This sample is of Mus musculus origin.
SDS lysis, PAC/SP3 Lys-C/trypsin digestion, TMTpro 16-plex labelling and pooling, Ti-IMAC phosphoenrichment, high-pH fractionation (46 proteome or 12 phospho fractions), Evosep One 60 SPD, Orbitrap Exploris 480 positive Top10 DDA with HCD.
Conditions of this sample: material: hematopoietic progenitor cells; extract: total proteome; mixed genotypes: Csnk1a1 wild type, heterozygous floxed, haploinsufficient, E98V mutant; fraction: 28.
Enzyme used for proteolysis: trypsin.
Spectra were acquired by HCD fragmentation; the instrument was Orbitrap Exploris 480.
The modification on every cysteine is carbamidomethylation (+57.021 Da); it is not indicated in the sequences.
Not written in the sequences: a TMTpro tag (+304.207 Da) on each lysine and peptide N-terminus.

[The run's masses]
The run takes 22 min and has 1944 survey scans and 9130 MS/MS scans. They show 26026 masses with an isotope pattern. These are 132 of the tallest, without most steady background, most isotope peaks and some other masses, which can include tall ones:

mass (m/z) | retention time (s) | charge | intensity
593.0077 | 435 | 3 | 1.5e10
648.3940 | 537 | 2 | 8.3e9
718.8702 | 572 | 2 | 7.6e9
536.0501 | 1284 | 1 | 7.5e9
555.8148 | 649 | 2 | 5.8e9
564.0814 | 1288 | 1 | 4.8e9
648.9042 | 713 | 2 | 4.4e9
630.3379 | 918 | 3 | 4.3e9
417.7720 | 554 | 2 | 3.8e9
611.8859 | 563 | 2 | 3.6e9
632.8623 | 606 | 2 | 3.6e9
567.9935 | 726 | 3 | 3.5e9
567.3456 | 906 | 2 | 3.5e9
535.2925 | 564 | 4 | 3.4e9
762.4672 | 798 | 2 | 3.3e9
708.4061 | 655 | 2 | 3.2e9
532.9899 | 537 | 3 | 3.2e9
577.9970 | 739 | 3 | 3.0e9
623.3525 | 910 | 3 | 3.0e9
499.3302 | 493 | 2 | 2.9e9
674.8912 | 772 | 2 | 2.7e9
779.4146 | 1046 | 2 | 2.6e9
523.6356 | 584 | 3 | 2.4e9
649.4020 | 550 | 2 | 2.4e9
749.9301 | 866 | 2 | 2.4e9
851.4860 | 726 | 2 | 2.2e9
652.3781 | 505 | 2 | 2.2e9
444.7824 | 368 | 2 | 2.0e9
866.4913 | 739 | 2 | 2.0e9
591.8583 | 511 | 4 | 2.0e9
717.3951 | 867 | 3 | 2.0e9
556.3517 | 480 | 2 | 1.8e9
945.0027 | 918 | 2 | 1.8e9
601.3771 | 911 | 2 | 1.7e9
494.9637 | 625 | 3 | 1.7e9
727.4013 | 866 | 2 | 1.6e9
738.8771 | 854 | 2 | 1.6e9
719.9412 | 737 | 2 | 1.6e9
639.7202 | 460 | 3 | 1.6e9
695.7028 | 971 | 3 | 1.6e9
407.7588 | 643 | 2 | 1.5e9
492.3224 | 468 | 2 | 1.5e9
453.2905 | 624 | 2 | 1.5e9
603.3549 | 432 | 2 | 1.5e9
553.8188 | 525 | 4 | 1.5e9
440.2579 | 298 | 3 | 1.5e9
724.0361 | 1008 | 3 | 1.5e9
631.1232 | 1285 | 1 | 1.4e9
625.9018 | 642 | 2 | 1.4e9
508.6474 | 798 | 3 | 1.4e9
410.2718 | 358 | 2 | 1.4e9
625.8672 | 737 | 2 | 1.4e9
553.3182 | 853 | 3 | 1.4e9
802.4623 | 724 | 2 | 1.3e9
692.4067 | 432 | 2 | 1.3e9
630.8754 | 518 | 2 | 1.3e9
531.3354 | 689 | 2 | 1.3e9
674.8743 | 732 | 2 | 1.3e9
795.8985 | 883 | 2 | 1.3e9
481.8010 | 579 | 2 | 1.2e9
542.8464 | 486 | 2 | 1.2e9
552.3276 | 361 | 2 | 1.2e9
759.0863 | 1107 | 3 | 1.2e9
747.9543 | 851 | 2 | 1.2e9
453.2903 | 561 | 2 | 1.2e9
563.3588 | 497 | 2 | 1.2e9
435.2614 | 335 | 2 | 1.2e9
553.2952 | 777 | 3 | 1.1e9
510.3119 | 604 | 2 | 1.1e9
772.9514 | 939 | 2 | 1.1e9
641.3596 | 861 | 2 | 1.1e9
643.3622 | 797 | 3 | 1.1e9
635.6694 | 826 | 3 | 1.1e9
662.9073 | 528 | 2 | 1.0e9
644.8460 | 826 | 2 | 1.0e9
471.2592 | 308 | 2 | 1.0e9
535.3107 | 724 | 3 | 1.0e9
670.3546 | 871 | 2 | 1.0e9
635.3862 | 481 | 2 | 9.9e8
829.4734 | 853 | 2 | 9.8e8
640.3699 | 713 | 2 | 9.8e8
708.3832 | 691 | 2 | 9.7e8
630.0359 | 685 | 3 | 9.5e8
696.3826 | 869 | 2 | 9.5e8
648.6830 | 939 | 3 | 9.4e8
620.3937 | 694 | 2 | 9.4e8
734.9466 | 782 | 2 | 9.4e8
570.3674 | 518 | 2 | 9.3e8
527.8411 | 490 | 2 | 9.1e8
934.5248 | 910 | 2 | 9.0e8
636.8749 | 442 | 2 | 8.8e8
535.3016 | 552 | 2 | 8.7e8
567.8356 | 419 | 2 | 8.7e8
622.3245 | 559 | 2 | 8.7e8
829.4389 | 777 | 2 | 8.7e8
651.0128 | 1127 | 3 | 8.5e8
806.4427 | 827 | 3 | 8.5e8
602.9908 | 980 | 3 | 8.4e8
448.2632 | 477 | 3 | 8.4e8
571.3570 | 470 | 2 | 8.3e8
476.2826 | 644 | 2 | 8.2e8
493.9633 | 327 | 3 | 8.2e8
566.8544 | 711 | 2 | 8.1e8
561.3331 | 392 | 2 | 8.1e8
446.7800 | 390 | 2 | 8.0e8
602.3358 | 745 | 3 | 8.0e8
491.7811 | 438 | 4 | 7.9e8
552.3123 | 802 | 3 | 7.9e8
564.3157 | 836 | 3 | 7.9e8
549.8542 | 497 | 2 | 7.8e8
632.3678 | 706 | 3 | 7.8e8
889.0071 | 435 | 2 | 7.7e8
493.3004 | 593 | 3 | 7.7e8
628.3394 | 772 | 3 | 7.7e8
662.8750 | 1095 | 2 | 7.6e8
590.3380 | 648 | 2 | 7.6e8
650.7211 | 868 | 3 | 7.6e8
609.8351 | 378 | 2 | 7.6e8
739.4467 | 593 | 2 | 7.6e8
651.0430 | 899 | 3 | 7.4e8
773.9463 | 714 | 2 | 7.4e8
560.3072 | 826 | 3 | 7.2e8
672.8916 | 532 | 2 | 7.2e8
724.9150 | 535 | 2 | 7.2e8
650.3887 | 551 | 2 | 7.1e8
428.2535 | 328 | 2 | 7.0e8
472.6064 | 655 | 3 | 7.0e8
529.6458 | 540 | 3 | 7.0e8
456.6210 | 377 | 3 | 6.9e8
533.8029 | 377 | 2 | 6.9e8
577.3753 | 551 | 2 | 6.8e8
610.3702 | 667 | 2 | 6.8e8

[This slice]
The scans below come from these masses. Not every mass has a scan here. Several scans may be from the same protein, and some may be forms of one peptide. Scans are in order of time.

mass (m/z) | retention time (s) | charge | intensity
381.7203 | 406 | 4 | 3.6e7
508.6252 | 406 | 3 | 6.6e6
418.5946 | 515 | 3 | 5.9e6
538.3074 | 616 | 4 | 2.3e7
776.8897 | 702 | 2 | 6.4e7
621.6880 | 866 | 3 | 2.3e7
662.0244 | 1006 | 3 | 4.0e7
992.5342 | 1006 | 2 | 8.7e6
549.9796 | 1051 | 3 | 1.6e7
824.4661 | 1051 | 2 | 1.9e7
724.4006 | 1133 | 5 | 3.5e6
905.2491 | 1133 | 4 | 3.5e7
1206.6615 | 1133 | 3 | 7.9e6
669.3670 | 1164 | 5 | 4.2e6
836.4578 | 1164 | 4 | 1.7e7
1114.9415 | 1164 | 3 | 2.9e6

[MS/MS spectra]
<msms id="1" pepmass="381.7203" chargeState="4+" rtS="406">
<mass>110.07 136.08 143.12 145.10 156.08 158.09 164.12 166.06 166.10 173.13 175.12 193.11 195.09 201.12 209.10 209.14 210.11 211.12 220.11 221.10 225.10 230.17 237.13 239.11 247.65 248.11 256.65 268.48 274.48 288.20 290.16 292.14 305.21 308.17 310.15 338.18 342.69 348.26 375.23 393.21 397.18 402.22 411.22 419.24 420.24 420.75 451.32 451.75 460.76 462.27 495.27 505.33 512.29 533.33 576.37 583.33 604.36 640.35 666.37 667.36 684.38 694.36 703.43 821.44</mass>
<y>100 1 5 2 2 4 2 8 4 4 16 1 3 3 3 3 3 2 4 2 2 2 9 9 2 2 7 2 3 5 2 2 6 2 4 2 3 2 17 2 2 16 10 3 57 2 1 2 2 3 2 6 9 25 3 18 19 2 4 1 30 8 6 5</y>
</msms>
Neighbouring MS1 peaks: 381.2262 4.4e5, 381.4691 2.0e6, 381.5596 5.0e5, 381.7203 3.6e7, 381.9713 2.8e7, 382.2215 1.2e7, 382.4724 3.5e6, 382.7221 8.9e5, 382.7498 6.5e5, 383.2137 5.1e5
Suggested sequence: DLAVHTAHSLR
Confidence in the match: 0.99
From: Alanyl-tRNA editing protein Aarsd1 (Aarsd1, Q3THG9)
Fragment annotation:
| m/z | ion |
|---|---|
| 110.07 | imm(H) |
| 158.09 | y1-NH3 |
| 173.13 | internal SL-CO |
| 175.12 | y1 |
| 201.12 | internal SL |
| 209.10 | internal AH |
| 209.14 | internal VH-CO |
| 211.12 | internal HT-CO |
| 221.10 | internal HT-H2O |
| 225.10 | internal HS |
| 237.13 | internal VH |
| 239.11 | internal HT |
| 247.65 | y4-H2O^2 |
| 256.65 | y4^2 |
| 274.48 | y7^3 |
| 288.20 | y2 |
| 292.14 | internal HTA-H2O |
| 305.21 | tag ion |
| 308.17 | internal AVH |
| 310.15 | internal HTA |
| 338.18 | internal VHT |
| 342.69 | y6^2 |
| 375.23 | y3 |
| 397.18 | internal TAHS |
| 402.22 | y7-H2O^2 |
| 411.22 | y7^2 |
| 420.24 | b1 |
| 420.75 | b5^2 |
| 451.75 | y8-H2O^2 |
| 460.76 | y8^2 |
| 462.27 | b6-H2O^2 |
| 495.27 | y4-NH3 |
| 505.33 | a2 |
| 512.29 | y4 |
| 533.33 | b2 |
| 576.37 | a3 |
| 583.33 | y5 |
| 604.36 | b3 |
| 666.37 | y6-H2O |
| 684.38 | y6 |
| 703.43 | b4 |
| 821.44 | y7 |

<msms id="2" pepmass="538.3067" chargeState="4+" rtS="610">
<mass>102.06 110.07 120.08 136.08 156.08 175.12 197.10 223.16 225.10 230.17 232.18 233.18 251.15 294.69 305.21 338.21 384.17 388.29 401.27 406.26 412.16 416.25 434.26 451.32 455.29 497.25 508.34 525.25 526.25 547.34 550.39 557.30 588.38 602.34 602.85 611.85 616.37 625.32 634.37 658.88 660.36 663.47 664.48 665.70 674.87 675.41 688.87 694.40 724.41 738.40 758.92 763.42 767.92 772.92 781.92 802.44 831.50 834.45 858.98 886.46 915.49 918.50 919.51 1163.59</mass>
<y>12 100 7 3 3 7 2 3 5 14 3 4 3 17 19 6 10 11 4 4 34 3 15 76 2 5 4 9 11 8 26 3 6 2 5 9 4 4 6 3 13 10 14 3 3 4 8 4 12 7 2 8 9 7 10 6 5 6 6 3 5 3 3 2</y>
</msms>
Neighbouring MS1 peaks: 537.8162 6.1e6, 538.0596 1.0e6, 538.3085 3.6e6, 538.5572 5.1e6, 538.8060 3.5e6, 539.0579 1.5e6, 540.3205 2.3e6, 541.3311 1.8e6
Suggested sequence: ELSEALTRN(+0.98)GVSHK
Confidence in the match: 0.99
From: Glycine--tRNA ligase (Gars1, Q9CZD3)
Fragment annotation:
| m/z | ion |
|---|---|
| 102.06 | imm(E) |
| 110.07 | imm(H) |
| 197.10 | internal SH-CO |
| 225.10 | internal SH |
| 294.69 | y2^2 |
| 305.21 | tag ion |
| 338.21 | y3^2 |
| 406.26 | a1 |
| 416.25 | y5^2 |
| 434.26 | b1 |
| 451.32 | y1 |
| 547.34 | b2 |
| 588.38 | y2 |
| 602.34 | y8^2 |
| 602.85 | b8^2 |
| 616.37 | b3-H2O |
| 634.37 | b3 |
| 658.88 | y9^2 |
| 660.36 | b9^2 |
| 675.41 | y3 |
| 688.87 | b10^2 |
| 694.40 | y10^2 |
| 738.40 | b11^2 |
| 758.92 | y11^2 |
| 763.42 | b4 |
| 772.92 | b12-H2O^2 |
| 781.92 | b12^2 |
| 802.44 | y12^2 |
| 831.50 | y5 |
| 834.45 | b5 |
| 858.98 | y13^2 |

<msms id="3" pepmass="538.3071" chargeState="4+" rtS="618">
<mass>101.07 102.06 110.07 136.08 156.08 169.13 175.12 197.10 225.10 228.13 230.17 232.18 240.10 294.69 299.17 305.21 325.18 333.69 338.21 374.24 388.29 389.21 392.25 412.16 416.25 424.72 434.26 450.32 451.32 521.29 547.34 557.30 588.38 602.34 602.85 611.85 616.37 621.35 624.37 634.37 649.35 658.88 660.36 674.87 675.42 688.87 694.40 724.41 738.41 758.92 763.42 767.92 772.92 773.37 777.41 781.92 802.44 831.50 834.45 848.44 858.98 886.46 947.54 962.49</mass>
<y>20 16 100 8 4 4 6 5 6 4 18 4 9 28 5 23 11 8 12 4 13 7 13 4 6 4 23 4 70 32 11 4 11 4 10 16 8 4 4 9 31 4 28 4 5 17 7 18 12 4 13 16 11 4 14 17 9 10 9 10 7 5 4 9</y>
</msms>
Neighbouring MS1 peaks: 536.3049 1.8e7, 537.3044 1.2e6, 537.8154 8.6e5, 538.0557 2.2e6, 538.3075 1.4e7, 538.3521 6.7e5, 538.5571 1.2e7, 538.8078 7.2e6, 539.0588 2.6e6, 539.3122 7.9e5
The same precursor as scan 2 and at about the same time. Recurring here: scan 2's y5, y5^2, y8^2, y9^2, y10^2, y11^2, y12^2 and y13^2.
Suggested sequence: ELSEALTRN(+0.98)GVSHK
Confidence in the match: 0.99
From: Glycine--tRNA ligase (Gars1, Q9CZD3)
Fragment annotation:
| m/z | ion |
|---|---|
| 102.06 | imm(E) |
| 110.07 | imm(H) |
| 197.10 | internal SH-CO |
| 225.10 | internal SH |
| 294.69 | y2^2 |
| 305.21 | tag ion |
| 338.21 | y3^2 |
| 416.25 | y5^2 |
| 434.26 | b1 |
| 451.32 | y1 |
| 547.34 | b2 |
| 588.38 | y2 |
| 602.34 | y8^2 |
| 602.85 | b8^2 |
| 616.37 | b3-H2O |
| 634.37 | b3 |
| 658.88 | y9^2 |
| 660.36 | b9^2 |
| 675.42 | y3 |
| 688.87 | b10^2 |
| 694.40 | y10^2 |
| 738.41 | b11^2 |
| 758.92 | y11^2 |
| 763.42 | b4 |
| 772.92 | b12-H2O^2 |
| 781.92 | b12^2 |
| 802.44 | y12^2 |
| 831.50 | y5 |
| 834.45 | b5 |
| 858.98 | y13^2 |
| 947.54 | b6 |

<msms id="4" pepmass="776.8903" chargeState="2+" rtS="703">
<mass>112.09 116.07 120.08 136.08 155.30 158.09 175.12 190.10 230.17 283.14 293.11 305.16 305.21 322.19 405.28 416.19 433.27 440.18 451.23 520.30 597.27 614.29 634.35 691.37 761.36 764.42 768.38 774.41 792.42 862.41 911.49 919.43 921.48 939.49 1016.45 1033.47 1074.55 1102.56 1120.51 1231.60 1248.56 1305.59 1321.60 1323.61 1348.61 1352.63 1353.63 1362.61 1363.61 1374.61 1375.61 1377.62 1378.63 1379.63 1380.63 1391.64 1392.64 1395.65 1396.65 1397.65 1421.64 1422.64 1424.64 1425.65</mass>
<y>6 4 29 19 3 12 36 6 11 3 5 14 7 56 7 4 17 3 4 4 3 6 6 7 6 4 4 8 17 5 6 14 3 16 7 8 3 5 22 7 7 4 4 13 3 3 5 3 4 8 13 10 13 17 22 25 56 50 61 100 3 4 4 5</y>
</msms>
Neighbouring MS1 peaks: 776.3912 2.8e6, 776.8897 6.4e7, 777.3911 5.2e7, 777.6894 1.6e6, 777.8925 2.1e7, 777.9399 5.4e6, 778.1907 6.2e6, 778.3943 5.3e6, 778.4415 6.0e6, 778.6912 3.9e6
Suggested sequence: QSNGTFYEFR
Confidence in the match: 0.99
From: Protein NipSnap homolog 3B (Nipsnap3b, Q9CQE1)
Fragment annotation:
| m/z | ion |
|---|---|
| 112.09 | imm(R-NH3) |
| 120.08 | imm(F) |
| 136.08 | imm(Y) |
| 158.09 | y1-NH3 |
| 175.12 | y1 |
| 293.11 | internal YE |
| 305.16 | y2-NH3 |
| 305.21 | tag ion |
| 322.19 | y2 |
| 405.28 | a1 |
| 433.27 | b1 |
| 440.18 | internal FYE |
| 451.23 | y3 |
| 520.30 | b2 |
| 597.27 | y4-NH3 |
| 614.29 | y4 |
| 634.35 | b3 |
| 691.37 | b4 |
| 761.36 | y5 |
| 764.42 | a5 |
| 768.38 | prec-NH3^2 |
| 774.41 | b5-H2O |
| 792.42 | b5 |
| 862.41 | y6 |
| 911.49 | a6 |
| 919.43 | y7 |
| 921.48 | b6-H2O |
| 939.49 | b6 |
| 1016.45 | y8-NH3 |
| 1033.47 | y8 |
| 1074.55 | a7 |
| 1102.56 | b7 |
| 1120.51 | y9 |
| 1231.60 | b8 |

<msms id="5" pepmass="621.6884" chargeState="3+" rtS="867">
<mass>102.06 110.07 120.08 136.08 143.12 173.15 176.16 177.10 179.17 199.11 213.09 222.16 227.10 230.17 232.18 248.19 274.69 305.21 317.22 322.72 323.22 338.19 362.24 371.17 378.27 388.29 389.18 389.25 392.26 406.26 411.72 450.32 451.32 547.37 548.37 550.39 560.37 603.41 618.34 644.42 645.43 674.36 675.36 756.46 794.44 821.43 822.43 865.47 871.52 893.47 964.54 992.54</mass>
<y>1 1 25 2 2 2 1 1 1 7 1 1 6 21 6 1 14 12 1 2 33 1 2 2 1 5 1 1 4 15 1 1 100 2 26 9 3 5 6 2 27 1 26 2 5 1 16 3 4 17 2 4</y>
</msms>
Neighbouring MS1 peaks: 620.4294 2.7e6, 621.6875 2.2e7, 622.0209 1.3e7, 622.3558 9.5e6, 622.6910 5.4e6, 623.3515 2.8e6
Suggested sequence: TPDGFAVPEPPK
Confidence in the match: 0.99
From: ATP-dependent RNA helicase DDX42 (Ddx42, Q810A7)
Fragment annotation:
| m/z | ion |
|---|---|
| 102.06 | imm(E) |
| 120.08 | imm(F) |
| 199.11 | internal PE-CO |
| 213.09 | internal PD |
| 227.10 | internal PE |
| 274.69 | y2^2 |
| 305.21 | tag ion |
| 323.22 | y3^2 |
| 378.27 | a1 |
| 406.26 | b1 |
| 451.32 | y1 |
| 548.37 | y2 |
| 618.34 | b3 |
| 645.43 | y3 |
| 675.36 | b4 |
| 756.46 | y4-H2O |
| 794.44 | a5 |
| 822.43 | b5 |
| 865.47 | a6 |
| 871.52 | y5 |
| 893.47 | b6 |
| 964.54 | a7 |
| 992.54 | b7 |

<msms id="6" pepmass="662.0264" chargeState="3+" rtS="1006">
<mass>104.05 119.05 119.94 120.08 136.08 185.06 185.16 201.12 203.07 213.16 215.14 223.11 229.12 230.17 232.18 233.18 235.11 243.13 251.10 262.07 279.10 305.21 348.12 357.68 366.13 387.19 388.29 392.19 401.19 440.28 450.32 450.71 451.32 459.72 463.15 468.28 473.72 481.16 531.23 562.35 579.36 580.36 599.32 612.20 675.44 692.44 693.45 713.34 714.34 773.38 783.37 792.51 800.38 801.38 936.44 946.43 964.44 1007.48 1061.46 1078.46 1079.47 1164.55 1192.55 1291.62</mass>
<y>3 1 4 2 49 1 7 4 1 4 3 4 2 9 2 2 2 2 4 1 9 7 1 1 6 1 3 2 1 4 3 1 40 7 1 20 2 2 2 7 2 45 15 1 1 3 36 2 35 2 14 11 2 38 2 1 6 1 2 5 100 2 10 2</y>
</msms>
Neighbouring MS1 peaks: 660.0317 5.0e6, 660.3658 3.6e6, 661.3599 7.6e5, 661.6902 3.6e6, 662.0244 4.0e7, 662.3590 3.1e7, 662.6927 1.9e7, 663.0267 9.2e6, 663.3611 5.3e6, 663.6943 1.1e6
Suggested sequence: YMDSYDIVLEK
Confidence in the match: 0.99
From: 7-methylguanosine phosphate-specific 5'-nucleotidase (Nt5c3b, Q3UFY7)
Fragment annotation:
| m/z | ion |
|---|---|
| 104.05 | imm(M) |
| 136.08 | imm(Y) |
| 185.06 | internal DS-H2O |
| 185.16 | internal IV-CO |
| 201.12 | internal DI-CO |
| 203.07 | internal DS |
| 213.16 | internal IV |
| 215.14 | internal LE-CO |
| 223.11 | internal SY-CO |
| 229.12 | internal DI |
| 243.13 | internal LE |
| 251.10 | internal SY |
| 279.10 | internal YD |
| 305.21 | tag ion |
| 348.12 | internal DSY-H2O |
| 366.13 | internal DSY |
| 440.28 | a1 |
| 451.32 | y1 |
| 468.28 | b1 |
| 481.16 | internal DSYD |
| 562.35 | y2-H2O |
| 580.36 | y2 |
| 599.32 | b2 |
| 675.44 | y3-H2O |
| 693.45 | y3 |
| 714.34 | b3 |
| 773.38 | a4 |
| 783.37 | b4-H2O |
| 792.51 | y4 |
| 801.38 | b4 |
| 936.44 | a5 |
| 946.43 | b5-H2O |
| 964.44 | b5 |
| 1061.46 | b6-H2O |
| 1079.47 | b6 |
| 1164.55 | a7 |
| 1192.55 | b7 |
| 1291.62 | b8 |

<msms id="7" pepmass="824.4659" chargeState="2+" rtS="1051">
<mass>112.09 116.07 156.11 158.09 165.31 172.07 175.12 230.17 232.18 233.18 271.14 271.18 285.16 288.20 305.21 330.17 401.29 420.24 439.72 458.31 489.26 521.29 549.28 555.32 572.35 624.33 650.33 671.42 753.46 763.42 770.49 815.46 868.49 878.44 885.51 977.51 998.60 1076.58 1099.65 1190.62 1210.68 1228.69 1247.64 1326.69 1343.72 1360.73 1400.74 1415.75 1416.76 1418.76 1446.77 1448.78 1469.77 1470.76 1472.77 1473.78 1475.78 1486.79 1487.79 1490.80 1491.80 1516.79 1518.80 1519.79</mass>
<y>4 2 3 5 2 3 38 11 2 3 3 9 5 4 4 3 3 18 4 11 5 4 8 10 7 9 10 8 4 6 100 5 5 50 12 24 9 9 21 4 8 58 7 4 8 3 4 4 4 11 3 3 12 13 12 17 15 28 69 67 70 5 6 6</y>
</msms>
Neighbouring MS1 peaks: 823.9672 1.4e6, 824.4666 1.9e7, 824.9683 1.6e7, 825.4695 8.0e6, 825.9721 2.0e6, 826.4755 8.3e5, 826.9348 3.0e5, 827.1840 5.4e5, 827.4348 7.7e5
Suggested sequence: DETLDVVNGLLR
Confidence in the match: 0.99
From: 7-methylguanosine phosphate-specific 5'-nucleotidase (Nt5c3b, Q3UFY7)
Fragment annotation:
| m/z | ion |
|---|---|
| 112.09 | imm(R-NH3) |
| 158.09 | y1-NH3 |
| 172.07 | internal NG |
| 175.12 | y1 |
| 271.14 | internal VNG |
| 271.18 | y2-NH3 |
| 285.16 | internal NGL |
| 288.20 | y2 |
| 305.21 | tag ion |
| 330.17 | internal TLD |
| 401.29 | y3 |
| 420.24 | b1 |
| 458.31 | y4 |
| 521.29 | a2 |
| 549.28 | b2 |
| 555.32 | y5-NH3 |
| 572.35 | y5 |
| 650.33 | b3 |
| 671.42 | y6 |
| 753.46 | y7-NH3 |
| 763.42 | b4 |
| 770.49 | y7 |
| 815.46 | prec-H2O^2 |
| 868.49 | y8-NH3 |
| 878.44 | b5 |
| 885.51 | y8 |
| 977.51 | b6 |
| 998.60 | y9 |
| 1076.58 | b7 |
| 1099.65 | y10 |
| 1190.62 | b8 |
| 1210.68 | y11-H2O |
| 1228.69 | y11 |
| 1247.64 | b9 |
| 1360.73 | b10 |

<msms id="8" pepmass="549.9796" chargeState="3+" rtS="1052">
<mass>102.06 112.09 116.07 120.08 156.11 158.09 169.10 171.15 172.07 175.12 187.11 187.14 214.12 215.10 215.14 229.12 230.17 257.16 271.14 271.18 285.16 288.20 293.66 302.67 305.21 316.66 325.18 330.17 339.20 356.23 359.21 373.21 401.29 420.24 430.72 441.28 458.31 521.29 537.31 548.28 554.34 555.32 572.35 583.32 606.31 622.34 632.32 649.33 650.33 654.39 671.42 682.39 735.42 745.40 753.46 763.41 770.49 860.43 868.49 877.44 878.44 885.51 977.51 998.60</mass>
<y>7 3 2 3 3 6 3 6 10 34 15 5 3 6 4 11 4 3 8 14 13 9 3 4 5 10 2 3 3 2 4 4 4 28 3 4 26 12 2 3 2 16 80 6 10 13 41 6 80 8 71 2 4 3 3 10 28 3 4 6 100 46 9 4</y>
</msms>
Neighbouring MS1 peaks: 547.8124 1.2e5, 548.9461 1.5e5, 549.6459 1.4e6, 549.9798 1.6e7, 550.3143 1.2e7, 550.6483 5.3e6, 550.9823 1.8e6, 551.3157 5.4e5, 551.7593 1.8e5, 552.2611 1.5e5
The same neutral mass as scan 7, at another charge and at about the same time. Recurring here: scan 7's y2, y3, y4, y5, y6, y7, y8 and y9.
Suggested sequence: DETLDVVNGLLR
Confidence in the match: 0.99
From: 7-methylguanosine phosphate-specific 5'-nucleotidase (Nt5c3b, Q3UFY7)
Fragment annotation:
| m/z | ion |
|---|---|
| 102.06 | imm(E) |
| 112.09 | imm(R-NH3) |
| 158.09 | y1-NH3 |
| 172.07 | internal NG |
| 175.12 | y1 |
| 187.11 | internal DV-CO |
| 187.14 | internal TL-CO |
| 214.12 | internal VN |
| 215.10 | internal DV |
| 215.14 | internal TL |
| 229.12 | internal LD |
| 271.14 | internal VNG |
| 271.18 | y2-NH3 |
| 285.16 | internal NGL |
| 288.20 | y2 |
| 305.21 | tag ion |
| 330.17 | internal TLD |
| 401.29 | y3 |
| 420.24 | b1 |
| 441.28 | y4-NH3 |
| 458.31 | y4 |
| 521.29 | a2 |
| 555.32 | y5-NH3 |
| 572.35 | y5 |
| 622.34 | a3 |
| 632.32 | b3-H2O |
| 650.33 | b3 |
| 654.39 | y6-NH3 |
| 671.42 | y6 |
| 735.42 | a4 |
| 745.40 | b4-H2O |
| 753.46 | y7-NH3 |
| 763.41 | b4 |
| 770.49 | y7 |
| 860.43 | b5-H2O |
| 868.49 | y8-NH3 |
| 878.44 | b5 |
| 885.51 | y8 |
| 977.51 | b6 |
| 998.60 | y9 |

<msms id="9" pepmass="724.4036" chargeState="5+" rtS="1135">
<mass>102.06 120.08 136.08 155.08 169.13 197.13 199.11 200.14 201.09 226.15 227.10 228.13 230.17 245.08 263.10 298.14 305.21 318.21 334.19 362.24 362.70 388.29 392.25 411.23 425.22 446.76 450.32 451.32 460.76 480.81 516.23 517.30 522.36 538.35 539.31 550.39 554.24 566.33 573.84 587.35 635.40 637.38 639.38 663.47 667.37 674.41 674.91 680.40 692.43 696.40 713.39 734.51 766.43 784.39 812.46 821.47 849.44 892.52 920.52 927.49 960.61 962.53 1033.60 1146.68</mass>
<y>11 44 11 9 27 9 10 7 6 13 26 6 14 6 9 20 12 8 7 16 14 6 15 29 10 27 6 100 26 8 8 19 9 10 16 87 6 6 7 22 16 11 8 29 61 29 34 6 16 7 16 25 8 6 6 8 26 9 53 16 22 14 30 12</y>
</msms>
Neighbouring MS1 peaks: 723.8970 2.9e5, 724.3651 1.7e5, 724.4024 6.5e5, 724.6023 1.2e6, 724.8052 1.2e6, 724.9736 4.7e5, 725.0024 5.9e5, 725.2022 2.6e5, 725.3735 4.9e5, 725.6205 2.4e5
Suggested sequence: SFQGPVLIGSAQGGVNIEDVAAENPEAIVK
Confidence in the match: 0.90
From: Succinate--CoA ligase [ADP-forming] subunit beta, mitochondrial (Sucla2, Q9Z2I9)
Fragment annotation:
| m/z | ion |
|---|---|
| 102.06 | imm(E) |
| 120.08 | imm(F) |
| 155.08 | internal GP |
| 169.13 | internal PV-CO |
| 197.13 | internal PV |
| 199.11 | internal PE-CO |
| 200.14 | internal NI-CO |
| 201.09 | internal AE |
| 227.10 | internal PE |
| 228.13 | internal NI |
| 245.08 | internal ED |
| 298.14 | internal PEA |
| 305.21 | tag ion |
| 392.25 | b1 |
| 411.23 | internal PEAI |
| 451.32 | y1 |
| 480.81 | y6^2 |
| 539.31 | b2 |
| 550.39 | y2 |
| 639.38 | a3 |
| 663.47 | y3 |
| 667.37 | b3 |
| 734.51 | y4 |
| 892.52 | a6 |
| 920.52 | b6 |
| 960.61 | y6 |
| 1033.60 | b7 |
| 1146.68 | b8 |

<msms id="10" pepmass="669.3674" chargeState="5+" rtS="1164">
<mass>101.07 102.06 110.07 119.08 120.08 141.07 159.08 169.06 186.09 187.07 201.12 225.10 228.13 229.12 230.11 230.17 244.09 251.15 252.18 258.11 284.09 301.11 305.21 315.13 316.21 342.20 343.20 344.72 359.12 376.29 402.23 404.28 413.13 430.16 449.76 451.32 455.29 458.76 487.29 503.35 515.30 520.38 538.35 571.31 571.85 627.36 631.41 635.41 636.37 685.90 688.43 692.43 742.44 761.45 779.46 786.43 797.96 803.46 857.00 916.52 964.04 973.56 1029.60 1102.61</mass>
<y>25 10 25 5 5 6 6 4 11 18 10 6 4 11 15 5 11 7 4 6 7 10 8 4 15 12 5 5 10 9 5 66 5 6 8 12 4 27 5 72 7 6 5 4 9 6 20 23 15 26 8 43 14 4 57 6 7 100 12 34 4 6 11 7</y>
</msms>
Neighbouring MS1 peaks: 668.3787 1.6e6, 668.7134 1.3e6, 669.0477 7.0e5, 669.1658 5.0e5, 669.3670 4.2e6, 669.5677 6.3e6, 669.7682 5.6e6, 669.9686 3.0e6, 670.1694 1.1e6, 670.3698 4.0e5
Suggested sequence: VVQGDIGEANEDVTQIVEILHSGPSK
Confidence in the match: 0.99
From: ATP-dependent RNA helicase DDX42 (Ddx42, Q810A7)
Fragment annotation:
| m/z | ion |
|---|---|
| 101.07 | imm(Q) |
| 102.06 | imm(E) |
| 110.07 | imm(H) |
| 159.08 | internal GE-CO |
| 169.06 | internal GE-H2O |
| 186.09 | internal QG |
| 187.07 | internal GE |
| 201.12 | internal VT |
| 225.10 | internal HS |
| 228.13 | internal VQ |
| 229.12 | internal DI |
| 230.11 | internal TQ |
| 244.09 | internal NE |
| 251.15 | internal LH |
| 258.11 | internal GEA |
| 301.11 | internal QGD |
| 305.21 | tag ion |
| 315.13 | internal EAN |
| 342.20 | internal IVE |
| 343.20 | internal TQI |
| 359.12 | internal NED |
| 376.29 | a1 |
| 404.28 | b1 |
| 430.16 | internal ANED |
| 449.76 | y6-H2O^2 |
| 451.32 | y1 |
| 455.29 | internal IVEI |
| 458.76 | y6^2 |
| 503.35 | b2 |
| 515.30 | y7^2 |
| 538.35 | y2 |
| 571.85 | y8^2 |
| 627.36 | y9-H2O^2 |
| 631.41 | b3 |
| 635.41 | y3 |
| 636.37 | y9^2 |
| 685.90 | y10^2 |
| 688.43 | b4 |
| 692.43 | y4 |
| 742.44 | y11^2 |
| 761.45 | y5-H2O |
| 779.46 | y5 |
| 786.43 | b5-NH3 |
| 797.96 | y12-NH3^2 |
| 803.46 | b5 |
| 857.00 | y13^2 |
| 916.52 | y6 |
| 964.04 | y15^2 |
| 973.56 | b7 |
| 1029.60 | y7 |
| 1102.61 | b8 |

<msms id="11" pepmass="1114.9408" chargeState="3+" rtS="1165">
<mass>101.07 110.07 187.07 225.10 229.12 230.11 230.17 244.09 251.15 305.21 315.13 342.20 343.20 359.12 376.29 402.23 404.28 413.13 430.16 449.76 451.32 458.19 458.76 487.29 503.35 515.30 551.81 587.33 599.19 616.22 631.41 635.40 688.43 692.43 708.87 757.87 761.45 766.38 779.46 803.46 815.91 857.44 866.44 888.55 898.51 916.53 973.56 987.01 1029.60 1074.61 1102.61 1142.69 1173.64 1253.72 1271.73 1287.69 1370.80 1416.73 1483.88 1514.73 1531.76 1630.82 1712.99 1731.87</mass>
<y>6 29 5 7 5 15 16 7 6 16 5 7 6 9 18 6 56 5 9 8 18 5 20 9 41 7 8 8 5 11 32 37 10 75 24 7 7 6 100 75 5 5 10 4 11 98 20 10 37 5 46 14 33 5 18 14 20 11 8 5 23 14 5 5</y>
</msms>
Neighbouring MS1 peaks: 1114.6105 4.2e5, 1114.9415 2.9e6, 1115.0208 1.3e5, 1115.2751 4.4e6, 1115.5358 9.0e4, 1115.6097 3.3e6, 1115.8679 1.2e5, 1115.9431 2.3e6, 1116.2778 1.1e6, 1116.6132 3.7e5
Same neutral mass as scan 10, at another charge and at about the same time. Recurring here: that scan's b8, y1, y3, y4, y5, y6^2, y7 and y7^2.
Suggested sequence: VVQGDIGEANEDVTQIVEILHSGPSK
Confidence in the match: 0.99
From: ATP-dependent RNA helicase DDX42 (Ddx42, Q810A7)
Fragment annotation:
| m/z | ion |
|---|---|
| 101.07 | imm(Q) |
| 110.07 | imm(H) |
| 187.07 | internal GE |
| 225.10 | internal HS |
| 229.12 | internal DI |
| 230.11 | internal TQ |
| 244.09 | internal NE |
| 251.15 | internal LH |
| 305.21 | tag ion |
| 315.13 | internal EAN |
| 342.20 | internal IVE |
| 343.20 | internal TQI |
| 359.12 | internal NED |
| 376.29 | a1 |
| 404.28 | b1 |
| 430.16 | internal ANED |
| 449.76 | y6-H2O^2 |
| 451.32 | y1 |
| 458.19 | internal NEDV |
| 458.76 | y6^2 |
| 503.35 | b2 |
| 515.30 | y7^2 |
| 631.41 | b3 |
| 635.40 | y3 |
| 688.43 | b4 |
| 692.43 | y4 |
| 761.45 | y5-H2O |
| 779.46 | y5 |
| 803.46 | b5 |
| 898.51 | y6-H2O |
| 973.56 | b7 |
| 1029.60 | y7 |
| 1074.61 | a8 |
| 1102.61 | b8 |
| 1142.69 | y8 |
| 1173.64 | b9 |
| 1253.72 | y9-H2O |
| 1271.73 | y9 |
| 1287.69 | b10 |
| 1370.80 | y10 |
| 1416.73 | b11 |
| 1483.88 | y11 |
| 1514.73 | b12-NH3 |
| 1531.76 | b12 |
| 1630.82 | b13 |
| 1712.99 | y13 |
| 1731.87 | b14 |

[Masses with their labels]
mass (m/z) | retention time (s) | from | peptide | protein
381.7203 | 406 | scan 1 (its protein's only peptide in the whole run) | DLAVHTAHSLR | Aarsd1 (rests on one peptide)
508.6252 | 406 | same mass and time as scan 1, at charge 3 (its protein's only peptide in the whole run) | DLAVHTAHSLR | Aarsd1 (rests on one peptide)
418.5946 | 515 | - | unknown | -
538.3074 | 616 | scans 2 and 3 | ELSEALTRN(+0.98)GVSHK | Gars1
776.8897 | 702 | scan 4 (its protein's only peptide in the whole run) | QSNGTFYEFR | Nipsnap3b (rests on one peptide)
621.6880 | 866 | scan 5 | TPDGFAVPEPPK | Ddx42
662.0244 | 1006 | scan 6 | YMDSYDIVLEK | Nt5c3b
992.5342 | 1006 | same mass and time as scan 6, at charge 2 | YMDSYDIVLEK | Nt5c3b
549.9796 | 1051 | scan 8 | DETLDVVNGLLR | Nt5c3b
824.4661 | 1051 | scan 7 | DETLDVVNGLLR | Nt5c3b
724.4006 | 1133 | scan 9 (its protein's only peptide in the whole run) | SFQGPVLIGSAQGGVNIEDVAAENPEAIVK | Sucla2 (rests on one peptide)
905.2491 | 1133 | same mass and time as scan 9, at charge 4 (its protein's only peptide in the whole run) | SFQGPVLIGSAQGGVNIEDVAAENPEAIVK | Sucla2 (rests on one peptide)
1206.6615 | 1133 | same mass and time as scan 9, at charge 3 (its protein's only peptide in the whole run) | SFQGPVLIGSAQGGVNIEDVAAENPEAIVK | Sucla2 (rests on one peptide)
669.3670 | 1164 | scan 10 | VVQGDIGEANEDVTQIVEILHSGPSK | Ddx42
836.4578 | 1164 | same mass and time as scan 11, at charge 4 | VVQGDIGEANEDVTQIVEILHSGPSK | Ddx42
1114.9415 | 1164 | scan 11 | VVQGDIGEANEDVTQIVEILHSGPSK | Ddx42

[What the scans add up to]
- Scans 5, 10 and 11: 2 peptides of ATP-dependent RNA helicase DDX42 (Ddx42, Q810A7). These scans cover residues 459-484 and 910-921 of its 929 residues.
- Scans 6, 7 and 8: 2 peptides of 7-methylguanosine phosphate-specific 5'-nucleotidase (Nt5c3b, Q3UFY7). These scans cover residues 264-286 of its 300 residues.